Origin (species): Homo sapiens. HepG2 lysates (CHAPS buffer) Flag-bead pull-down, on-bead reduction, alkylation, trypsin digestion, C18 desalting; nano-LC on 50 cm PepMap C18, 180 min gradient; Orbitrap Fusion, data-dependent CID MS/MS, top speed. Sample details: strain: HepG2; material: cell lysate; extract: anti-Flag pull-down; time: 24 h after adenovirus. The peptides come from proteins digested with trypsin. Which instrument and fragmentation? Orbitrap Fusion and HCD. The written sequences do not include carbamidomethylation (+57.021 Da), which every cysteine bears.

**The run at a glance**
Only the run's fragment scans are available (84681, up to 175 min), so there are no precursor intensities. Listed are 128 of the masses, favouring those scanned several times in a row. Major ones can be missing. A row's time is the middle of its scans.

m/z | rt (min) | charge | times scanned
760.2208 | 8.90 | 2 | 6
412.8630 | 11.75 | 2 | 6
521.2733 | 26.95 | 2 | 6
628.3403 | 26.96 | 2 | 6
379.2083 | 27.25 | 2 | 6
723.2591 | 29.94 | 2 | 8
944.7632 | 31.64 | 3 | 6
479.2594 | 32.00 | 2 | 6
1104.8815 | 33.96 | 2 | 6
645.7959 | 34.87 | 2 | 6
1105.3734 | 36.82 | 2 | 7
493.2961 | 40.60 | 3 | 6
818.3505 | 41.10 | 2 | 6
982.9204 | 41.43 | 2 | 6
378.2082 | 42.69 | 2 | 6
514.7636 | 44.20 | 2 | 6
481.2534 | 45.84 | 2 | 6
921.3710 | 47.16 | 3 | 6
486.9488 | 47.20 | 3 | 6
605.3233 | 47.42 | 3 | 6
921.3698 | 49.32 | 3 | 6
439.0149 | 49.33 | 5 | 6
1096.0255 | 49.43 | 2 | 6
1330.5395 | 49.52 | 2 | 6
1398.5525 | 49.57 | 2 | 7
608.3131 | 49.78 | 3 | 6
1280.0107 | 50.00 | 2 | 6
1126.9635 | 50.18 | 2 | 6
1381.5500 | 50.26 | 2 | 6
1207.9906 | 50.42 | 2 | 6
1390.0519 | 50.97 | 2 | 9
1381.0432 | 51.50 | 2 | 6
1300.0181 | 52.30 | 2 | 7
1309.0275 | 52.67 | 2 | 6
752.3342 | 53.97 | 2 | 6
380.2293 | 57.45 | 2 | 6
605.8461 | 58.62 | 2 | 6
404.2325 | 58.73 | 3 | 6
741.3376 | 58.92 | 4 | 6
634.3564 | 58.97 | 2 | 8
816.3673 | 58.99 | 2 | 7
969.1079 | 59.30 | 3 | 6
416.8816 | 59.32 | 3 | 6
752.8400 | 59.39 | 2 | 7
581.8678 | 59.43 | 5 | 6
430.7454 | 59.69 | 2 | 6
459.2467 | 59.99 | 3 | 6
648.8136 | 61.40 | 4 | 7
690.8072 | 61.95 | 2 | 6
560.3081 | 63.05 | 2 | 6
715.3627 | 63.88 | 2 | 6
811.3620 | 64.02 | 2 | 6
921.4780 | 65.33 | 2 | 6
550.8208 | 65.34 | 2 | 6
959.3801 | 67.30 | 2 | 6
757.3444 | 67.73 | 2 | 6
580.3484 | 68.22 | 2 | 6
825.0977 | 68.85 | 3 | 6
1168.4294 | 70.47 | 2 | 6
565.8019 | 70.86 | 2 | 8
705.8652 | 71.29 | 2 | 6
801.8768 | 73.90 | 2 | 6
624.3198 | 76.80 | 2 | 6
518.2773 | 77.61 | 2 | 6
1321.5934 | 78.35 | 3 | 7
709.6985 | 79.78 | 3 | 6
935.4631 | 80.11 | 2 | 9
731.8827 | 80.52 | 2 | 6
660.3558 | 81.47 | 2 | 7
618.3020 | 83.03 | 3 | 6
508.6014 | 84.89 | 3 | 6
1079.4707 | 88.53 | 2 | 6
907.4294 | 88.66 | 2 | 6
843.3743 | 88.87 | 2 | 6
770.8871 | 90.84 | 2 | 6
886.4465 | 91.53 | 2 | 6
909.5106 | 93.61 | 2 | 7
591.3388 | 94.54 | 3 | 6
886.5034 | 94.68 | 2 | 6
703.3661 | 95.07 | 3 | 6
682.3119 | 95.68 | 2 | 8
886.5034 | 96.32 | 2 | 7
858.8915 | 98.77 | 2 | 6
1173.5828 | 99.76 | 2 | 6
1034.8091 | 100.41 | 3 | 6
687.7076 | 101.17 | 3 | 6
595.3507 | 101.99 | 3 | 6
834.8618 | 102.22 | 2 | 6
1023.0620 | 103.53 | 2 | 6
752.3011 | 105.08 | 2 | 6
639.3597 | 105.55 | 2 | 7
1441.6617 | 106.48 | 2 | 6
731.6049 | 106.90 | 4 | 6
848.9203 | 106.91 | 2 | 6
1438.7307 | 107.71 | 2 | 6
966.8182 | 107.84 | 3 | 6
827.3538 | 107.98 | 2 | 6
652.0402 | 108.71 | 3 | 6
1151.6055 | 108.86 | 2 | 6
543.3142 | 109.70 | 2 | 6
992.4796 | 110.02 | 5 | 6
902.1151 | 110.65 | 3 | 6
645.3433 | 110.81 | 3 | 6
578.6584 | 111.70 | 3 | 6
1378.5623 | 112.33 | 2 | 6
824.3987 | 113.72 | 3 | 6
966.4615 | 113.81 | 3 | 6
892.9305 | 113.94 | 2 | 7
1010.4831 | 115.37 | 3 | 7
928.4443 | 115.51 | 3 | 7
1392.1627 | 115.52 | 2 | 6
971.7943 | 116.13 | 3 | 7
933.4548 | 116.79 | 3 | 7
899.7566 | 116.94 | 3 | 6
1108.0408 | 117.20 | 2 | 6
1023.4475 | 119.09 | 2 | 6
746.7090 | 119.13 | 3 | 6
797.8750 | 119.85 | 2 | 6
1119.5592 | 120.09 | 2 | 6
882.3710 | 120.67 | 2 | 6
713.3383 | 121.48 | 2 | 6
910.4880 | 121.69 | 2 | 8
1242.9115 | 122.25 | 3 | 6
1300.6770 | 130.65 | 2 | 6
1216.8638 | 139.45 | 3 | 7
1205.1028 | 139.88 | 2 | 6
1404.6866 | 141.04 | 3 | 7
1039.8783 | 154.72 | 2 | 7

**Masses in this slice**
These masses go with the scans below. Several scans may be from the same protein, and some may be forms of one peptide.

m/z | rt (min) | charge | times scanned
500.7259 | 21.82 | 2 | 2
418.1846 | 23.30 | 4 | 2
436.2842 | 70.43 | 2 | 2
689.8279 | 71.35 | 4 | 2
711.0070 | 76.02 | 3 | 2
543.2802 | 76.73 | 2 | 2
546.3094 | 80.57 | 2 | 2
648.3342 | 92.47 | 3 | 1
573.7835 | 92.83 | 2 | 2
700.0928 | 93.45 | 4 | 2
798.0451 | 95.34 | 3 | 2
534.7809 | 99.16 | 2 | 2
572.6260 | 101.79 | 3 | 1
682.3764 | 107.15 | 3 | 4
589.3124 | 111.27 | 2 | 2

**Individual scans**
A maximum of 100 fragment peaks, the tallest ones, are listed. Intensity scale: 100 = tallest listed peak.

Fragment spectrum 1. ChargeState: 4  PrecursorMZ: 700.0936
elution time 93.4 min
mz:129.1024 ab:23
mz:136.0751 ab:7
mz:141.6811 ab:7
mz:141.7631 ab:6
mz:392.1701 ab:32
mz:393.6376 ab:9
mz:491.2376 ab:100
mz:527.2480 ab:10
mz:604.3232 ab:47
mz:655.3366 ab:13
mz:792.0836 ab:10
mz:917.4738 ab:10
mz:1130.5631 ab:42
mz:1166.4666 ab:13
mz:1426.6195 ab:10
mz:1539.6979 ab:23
Top hit: DTEQYEREDFLIKPSDNLIVCGR, probable
Peak labels: 136.0751: Imm-Y; 392.1701: y3+; 491.2376: y4+; 527.2480: int(PSDNL); 604.3232: y5+; 1130.5631: y10+; 1166.4666: b9+; 1426.6195: b11+; 1539.6979: b12+

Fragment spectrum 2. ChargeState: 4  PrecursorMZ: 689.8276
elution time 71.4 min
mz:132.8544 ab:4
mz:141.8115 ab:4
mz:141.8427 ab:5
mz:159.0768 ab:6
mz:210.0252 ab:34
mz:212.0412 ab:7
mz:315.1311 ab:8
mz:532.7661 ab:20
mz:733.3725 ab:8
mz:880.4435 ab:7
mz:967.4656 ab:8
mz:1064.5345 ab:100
Top hit: GTAVSNSLNILDDDYNGQAKCMLEK, uncertain
Peak labels: 159.0768: b2+; 532.7661: y9++; 1064.5345: y9+

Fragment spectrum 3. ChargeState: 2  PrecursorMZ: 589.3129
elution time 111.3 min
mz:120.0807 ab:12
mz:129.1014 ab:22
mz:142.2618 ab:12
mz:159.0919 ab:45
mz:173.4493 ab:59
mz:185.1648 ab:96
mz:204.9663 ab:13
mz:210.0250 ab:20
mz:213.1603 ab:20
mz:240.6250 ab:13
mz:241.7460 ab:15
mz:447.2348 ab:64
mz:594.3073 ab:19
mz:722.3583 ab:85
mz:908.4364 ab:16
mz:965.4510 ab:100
Top hit: VLGWGAFWNK, secure
Peak labels: 120.0807: Imm-F; 129.1014: y1-H2O+; 159.0919: Imm-W; 185.1648: a2+; 213.1603: b2+; 447.2348: y3+; 594.3073: y4+; 722.3583: y6+; 908.4364: y7+; 965.4510: y8+

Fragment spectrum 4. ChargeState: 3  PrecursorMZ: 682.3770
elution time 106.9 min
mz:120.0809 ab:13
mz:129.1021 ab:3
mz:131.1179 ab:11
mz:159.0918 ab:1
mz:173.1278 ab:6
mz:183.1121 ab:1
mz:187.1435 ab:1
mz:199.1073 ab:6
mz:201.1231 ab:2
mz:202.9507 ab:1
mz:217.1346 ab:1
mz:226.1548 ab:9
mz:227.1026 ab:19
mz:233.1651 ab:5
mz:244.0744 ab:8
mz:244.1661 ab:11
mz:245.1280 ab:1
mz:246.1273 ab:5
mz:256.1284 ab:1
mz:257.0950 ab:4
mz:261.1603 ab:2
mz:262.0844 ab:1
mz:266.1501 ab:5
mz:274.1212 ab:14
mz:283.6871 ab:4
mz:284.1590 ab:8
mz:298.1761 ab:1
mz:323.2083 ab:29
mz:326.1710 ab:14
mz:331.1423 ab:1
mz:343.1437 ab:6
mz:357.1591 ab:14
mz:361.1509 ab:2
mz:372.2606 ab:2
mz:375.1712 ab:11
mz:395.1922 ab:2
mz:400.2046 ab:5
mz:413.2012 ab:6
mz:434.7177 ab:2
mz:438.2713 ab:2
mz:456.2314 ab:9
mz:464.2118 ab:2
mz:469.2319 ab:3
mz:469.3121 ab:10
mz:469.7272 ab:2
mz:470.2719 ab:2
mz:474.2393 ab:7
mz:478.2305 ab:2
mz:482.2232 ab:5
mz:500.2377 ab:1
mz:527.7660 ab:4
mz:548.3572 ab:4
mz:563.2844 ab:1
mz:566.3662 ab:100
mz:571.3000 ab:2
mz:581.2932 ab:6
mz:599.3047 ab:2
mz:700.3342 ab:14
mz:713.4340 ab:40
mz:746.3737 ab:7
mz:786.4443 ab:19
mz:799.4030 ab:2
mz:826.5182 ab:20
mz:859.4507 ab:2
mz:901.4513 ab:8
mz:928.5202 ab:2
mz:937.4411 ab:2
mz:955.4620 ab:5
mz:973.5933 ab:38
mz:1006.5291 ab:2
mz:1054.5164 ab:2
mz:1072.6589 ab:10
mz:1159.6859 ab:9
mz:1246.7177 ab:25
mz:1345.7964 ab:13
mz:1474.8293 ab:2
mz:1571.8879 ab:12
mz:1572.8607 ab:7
Top hit: unassigned

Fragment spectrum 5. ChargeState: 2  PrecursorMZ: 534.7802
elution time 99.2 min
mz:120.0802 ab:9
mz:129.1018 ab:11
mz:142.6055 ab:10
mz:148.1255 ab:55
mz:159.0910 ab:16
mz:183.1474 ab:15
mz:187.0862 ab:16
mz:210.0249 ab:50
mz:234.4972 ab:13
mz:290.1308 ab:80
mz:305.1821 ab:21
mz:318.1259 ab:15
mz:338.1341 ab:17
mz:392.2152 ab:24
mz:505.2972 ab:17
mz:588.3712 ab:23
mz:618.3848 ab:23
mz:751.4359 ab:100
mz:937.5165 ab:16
Top hit: MWYGLLGTK, secure
Peak labels: 129.1018: y1-H2O+; 159.0910: Imm-W; 290.1308: a2+; 305.1821: y3+; 318.1259: b2+; 588.3712: y6+; 751.4359: y7+; 937.5165: y8+

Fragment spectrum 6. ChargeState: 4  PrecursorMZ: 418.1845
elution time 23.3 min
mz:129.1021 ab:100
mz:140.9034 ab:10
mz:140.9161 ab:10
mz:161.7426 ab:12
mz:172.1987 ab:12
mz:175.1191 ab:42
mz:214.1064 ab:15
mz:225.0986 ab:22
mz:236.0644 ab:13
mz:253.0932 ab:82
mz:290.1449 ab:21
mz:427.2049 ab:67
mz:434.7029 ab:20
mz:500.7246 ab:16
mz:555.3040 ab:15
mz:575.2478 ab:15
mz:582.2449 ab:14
Top hit: DHSDSKDQSDKHDR, probable
Peak labels: 175.1191: y1+; 214.1064: y3++; 225.0986: a2+; 253.0932: b2+; 290.1449: y2+; 427.2049: y3+; 434.7029: y7-NH3++; 500.7246: y8++; 555.3040: y4+

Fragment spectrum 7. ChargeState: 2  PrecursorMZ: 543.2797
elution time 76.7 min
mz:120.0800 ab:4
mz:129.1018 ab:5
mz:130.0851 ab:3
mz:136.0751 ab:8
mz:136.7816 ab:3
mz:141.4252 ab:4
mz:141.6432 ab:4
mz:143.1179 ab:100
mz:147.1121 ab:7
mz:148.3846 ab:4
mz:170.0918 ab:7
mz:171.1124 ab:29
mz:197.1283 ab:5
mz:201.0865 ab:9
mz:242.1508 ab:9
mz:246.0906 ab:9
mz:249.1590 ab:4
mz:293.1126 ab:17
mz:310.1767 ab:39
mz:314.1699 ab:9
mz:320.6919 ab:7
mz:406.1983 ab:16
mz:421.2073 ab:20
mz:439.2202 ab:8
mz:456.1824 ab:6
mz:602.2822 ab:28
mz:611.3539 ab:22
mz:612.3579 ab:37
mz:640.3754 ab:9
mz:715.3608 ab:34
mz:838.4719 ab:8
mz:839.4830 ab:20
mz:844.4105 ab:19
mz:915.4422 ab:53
Top hit: GLAELYEYK, secure
Peak labels: 129.1018: y1-H2O+; 130.0851: y1-NH3+; 136.0751: Imm-Y; 143.1179: a2+; 147.1121: y1+; 171.1124: b2+; 201.0865: int(AE); 242.1508: b3+; 293.1126: int(YE); 310.1767: y2+; 314.1699: int(LAE); 406.1983: int(ELY); 421.2073: y3-H2O+; 439.2202: y3+; 602.2822: y4+; 715.3608: y5+; 844.4105: y6+; 915.4422: y7+

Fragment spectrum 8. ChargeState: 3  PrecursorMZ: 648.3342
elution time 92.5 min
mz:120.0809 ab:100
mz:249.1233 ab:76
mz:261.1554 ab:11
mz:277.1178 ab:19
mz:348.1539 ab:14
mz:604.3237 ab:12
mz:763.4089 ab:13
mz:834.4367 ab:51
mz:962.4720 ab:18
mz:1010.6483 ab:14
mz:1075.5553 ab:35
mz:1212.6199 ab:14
Top hit: FEAAAIQHLESAATELNK, probable
Peak labels: 120.0809: Imm-F; 249.1233: a2+; 261.1554: y2+; 277.1178: b2+; 348.1539: b3+; 604.3237: y5+; 962.4720: y9+; 1075.5553: y10+; 1212.6199: y11+

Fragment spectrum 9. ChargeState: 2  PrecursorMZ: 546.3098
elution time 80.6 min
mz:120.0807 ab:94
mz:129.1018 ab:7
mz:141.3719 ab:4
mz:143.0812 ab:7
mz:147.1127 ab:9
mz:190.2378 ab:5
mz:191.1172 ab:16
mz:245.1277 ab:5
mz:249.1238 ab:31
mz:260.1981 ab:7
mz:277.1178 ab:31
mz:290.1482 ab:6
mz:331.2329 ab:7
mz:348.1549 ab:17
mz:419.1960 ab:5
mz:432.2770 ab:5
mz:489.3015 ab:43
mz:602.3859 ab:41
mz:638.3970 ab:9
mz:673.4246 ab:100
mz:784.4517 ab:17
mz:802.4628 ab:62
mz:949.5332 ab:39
Top hit: AAFEALGTALK, secure
Peak labels: 120.0807: Imm-F; 129.1018: y1-H2O+; 143.0812: b2+; 147.1127: y1+; 249.1238: int(FE-CO); 260.1981: y2+; 277.1178: int(FE); 290.1482: b3+; 331.2329: y3+; 348.1549: int(AFE); 419.1960: b4+; 432.2770: y4+; 489.3015: y5+; 602.3859: y6+; 673.4246: y7+; 784.4517: y8-H2O+; 802.4628: y8+; 949.5332: y9+

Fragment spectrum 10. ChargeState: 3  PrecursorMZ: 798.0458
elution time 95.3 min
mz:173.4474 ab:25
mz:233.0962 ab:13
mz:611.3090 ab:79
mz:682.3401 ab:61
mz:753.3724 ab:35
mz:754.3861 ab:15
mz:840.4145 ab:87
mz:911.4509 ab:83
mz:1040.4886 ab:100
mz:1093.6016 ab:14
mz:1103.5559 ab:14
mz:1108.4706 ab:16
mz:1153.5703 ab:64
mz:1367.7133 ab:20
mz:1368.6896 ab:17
Top hit: MTGGGFGGCTVTLLEASAAPHAMR, probable
Peak labels: 233.0962: b2+; 611.3090: y5+; 682.3401: y6+; 753.3724: y7+; 840.4145: y8+; 911.4509: y9+; 1040.4886: y10+; 1108.4706: b12-H2O+; 1153.5703: y11+; 1367.7133: y13+

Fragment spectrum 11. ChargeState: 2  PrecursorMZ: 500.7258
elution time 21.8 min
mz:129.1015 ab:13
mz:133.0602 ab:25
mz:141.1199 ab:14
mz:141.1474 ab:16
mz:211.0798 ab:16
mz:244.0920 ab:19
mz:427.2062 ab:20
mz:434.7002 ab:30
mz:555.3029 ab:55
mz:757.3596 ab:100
Top hit: DQSDKHDR, probable
Peak labels: 244.0920: b2+; 427.2062: y3+; 434.7002: y7-NH3++; 555.3029: y4+; 757.3596: y6+

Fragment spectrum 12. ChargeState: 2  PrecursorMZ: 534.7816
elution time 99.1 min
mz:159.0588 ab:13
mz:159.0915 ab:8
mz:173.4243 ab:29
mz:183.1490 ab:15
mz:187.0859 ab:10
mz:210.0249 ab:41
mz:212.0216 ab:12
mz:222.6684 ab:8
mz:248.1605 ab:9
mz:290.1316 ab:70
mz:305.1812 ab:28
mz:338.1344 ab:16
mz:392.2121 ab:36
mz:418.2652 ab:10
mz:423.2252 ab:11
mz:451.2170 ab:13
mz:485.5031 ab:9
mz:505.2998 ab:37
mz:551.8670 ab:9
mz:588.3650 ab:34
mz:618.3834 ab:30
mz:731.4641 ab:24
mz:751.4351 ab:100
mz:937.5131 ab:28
Same precursor as scan 5 and at about the same time. The peaks in common include that scan's y3+, y6+, y7+ and y8+.
Top hit: MWYGLLGTK, secure
Peak labels: 159.0915: Imm-W; 248.1605: y2+; 290.1316: a2+; 305.1812: y3+; 418.2652: y4+; 588.3650: y6+; 751.4351: y7+; 937.5131: y8+

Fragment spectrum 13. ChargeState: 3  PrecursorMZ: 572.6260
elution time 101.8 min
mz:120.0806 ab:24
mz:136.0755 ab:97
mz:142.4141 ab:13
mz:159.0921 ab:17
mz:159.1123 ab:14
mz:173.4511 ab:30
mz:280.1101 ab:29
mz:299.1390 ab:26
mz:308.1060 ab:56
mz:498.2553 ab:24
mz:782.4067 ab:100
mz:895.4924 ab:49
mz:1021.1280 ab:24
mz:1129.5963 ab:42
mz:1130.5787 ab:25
Top hit: SGQSVQSFIGNLWHR, probable
Peak labels: 120.0806: Imm-F; 159.0921: Imm-W; 498.2553: y3+; 782.4067: y6+; 895.4924: y7+; 1129.5963: y9+

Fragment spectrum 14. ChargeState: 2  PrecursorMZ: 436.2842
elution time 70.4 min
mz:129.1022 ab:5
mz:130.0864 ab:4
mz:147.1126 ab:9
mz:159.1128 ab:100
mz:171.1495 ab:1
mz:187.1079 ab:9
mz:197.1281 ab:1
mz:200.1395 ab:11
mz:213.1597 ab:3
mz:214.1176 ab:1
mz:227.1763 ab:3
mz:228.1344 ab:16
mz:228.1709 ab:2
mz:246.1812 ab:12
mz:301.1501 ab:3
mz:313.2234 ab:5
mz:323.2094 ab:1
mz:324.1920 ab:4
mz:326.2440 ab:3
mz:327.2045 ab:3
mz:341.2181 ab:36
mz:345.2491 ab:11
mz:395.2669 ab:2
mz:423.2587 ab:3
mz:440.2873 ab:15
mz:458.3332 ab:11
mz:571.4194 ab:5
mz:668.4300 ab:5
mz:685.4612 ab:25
Top hit: SVNLLVVK, secure
Peak labels: 129.1022: y1-H2O+; 130.0864: y1-NH3+; 147.1126: y1+; 159.1128: a2+; 187.1079: b2+; 200.1395: int(NL-CO); 213.1597: int(LV); 214.1176: int(VN); 227.1763: int(LL); 228.1344: int(NL); 228.1709: y2-H2O+; 246.1812: y2+; 301.1501: b3+; 326.2440: int(LLV); 327.2045: int(VNL); 341.2181: int(NLL); 345.2491: y3+; 440.2873: int(VNLL); 458.3332: y4+; 571.4194: y5+; 668.4300: y6-NH3+; 685.4612: y6+

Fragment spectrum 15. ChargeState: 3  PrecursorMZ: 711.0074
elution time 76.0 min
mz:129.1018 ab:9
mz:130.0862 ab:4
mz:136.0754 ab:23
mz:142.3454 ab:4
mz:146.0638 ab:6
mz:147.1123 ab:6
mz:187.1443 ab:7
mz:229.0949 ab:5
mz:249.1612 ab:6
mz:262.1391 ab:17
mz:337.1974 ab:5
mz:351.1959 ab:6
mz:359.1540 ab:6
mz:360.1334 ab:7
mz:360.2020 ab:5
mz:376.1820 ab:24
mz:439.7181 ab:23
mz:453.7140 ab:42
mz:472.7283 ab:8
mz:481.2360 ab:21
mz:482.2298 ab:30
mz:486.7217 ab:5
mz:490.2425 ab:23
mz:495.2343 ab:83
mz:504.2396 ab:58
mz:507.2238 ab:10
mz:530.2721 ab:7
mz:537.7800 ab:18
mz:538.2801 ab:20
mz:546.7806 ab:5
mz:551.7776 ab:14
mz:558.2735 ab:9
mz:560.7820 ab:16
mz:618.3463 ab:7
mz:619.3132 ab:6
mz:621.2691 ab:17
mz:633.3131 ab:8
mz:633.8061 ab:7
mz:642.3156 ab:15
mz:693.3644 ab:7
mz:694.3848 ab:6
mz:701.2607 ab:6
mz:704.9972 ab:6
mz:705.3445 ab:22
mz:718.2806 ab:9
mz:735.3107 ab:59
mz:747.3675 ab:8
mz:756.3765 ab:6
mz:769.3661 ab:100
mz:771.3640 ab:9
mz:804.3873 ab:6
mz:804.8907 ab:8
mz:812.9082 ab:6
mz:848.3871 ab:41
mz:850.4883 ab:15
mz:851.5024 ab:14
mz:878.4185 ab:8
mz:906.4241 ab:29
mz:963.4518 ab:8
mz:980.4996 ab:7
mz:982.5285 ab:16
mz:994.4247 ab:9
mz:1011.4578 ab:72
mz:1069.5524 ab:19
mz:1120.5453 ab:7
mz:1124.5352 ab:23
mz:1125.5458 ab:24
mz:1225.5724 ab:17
Top hit: (+42.01)-MDIRPNHTIYINNMNDK, secure
Peak labels: 129.1018: y1-H2O+; 130.0862: y1-NH3+; 136.0754: Imm-Y; 146.0638: a1+; 147.1123: y1+; 229.0949: int(NN); 262.1391: y2+; 359.1540: y3-NH3+; 360.1334: int(NNM); 376.1820: y3+; 453.7140: b7++; 495.2343: b8-H2O++; 504.2396: b8++; 507.2238: y4+; 530.2721: a4+; 551.7776: b9-H2O++; 558.2735: b4+; 560.7820: b9++; 621.2691: y5+; 633.3131: b10-H2O++; 633.8061: b10-NH3++; 642.3156: b10++; 704.9972: prec-H2O+++; 718.2806: y6-NH3+; 735.3107: y6+; 747.3675: b12-NH3++; 769.3661: b6+; 804.3873: b13-NH3++; 804.8907: b13-NH3++ M+1; 812.9082: b13++; 848.3871: y7+; 878.4185: b14++; 906.4241: b7+; 994.4247: y8-NH3+; 1011.4578: y8+; 1120.5453: b9+; 1124.5352: y9+; 1125.5458: y9+ M+1; 1225.5724: y10+

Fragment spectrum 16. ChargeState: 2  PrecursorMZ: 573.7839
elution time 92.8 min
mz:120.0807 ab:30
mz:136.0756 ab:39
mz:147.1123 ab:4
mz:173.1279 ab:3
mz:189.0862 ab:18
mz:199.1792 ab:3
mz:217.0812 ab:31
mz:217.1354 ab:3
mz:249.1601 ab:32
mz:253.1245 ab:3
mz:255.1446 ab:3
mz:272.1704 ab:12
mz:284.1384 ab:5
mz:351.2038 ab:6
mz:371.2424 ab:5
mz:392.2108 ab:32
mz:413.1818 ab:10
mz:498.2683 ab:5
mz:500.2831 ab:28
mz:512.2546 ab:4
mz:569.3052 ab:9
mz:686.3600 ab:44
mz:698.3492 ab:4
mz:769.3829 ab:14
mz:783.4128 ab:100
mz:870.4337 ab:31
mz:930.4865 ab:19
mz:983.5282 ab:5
Top hit: SEFPWEVPR, secure
Peak labels: 120.0807: Imm-F; 189.0862: a2+; 217.0812: b2+; 255.1446: y2-NH3+; 272.1704: y2+; 284.1384: int(PW); 371.2424: y3+; 392.2108: y6++; 413.1818: int(PWE); 500.2831: y4+; 686.3600: y5+; 783.4128: y6+; 930.4865: y7+

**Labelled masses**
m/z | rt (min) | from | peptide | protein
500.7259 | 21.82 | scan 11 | DQSDKHDR | PRPF38B
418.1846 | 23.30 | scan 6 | DHSDSKDQSDKHDR | PRPF38B
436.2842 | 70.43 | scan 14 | SVNLLVVK | CKAP5
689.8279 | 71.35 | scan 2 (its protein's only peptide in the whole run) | GTAVSNSLNILDDDYNGQAKCMLEK (uncertain) | PDE7A, if the peptide is right (rests on one peptide)
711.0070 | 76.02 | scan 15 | (+42.01)-MDIRPNHTIYINNMNDK | SNRPB2
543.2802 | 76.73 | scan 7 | GLAELYEYK | CKAP5
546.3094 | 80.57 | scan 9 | AAFEALGTALK | CKAP5
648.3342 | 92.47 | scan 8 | FEAAAIQHLESAATELNK | DGKK
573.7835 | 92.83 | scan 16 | SEFPWEVPR | MAT1A
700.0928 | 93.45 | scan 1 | DTEQYEREDFLIKPSDNLIVCGR | PWP1
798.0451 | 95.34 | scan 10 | MTGGGFGGCTVTLLEASAAPHAMR | GALK1
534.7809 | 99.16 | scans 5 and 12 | MWYGLLGTK | DGKK
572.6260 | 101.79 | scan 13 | SGQSVQSFIGNLWHR | DGKK
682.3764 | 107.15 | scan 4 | unknown | -
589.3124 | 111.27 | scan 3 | VLGWGAFWNK | DGKK

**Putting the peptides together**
- Scans 3, 5, 8, 12 and 13: 4 peptides of Diacylglycerol kinase kappa (DGKK, Q5KSL6). These scans cover residues 585-594, 641-658, 893-901 and 1237-1251 of its 1271 residues.
- Scans 6 and 11: 2 peptides of Pre-mRNA-splicing factor 38B (PRPF38B, Q5VTL8). These scans cover residues 511-524 of its 546 residues.
- Scans 7, 9 and 14: 3 peptides of Cytoskeleton-associated protein 5 (CKAP5, Q14008). These scans cover residues 458-468, 1667-1674 and 1849-1857 of its 2032 residues.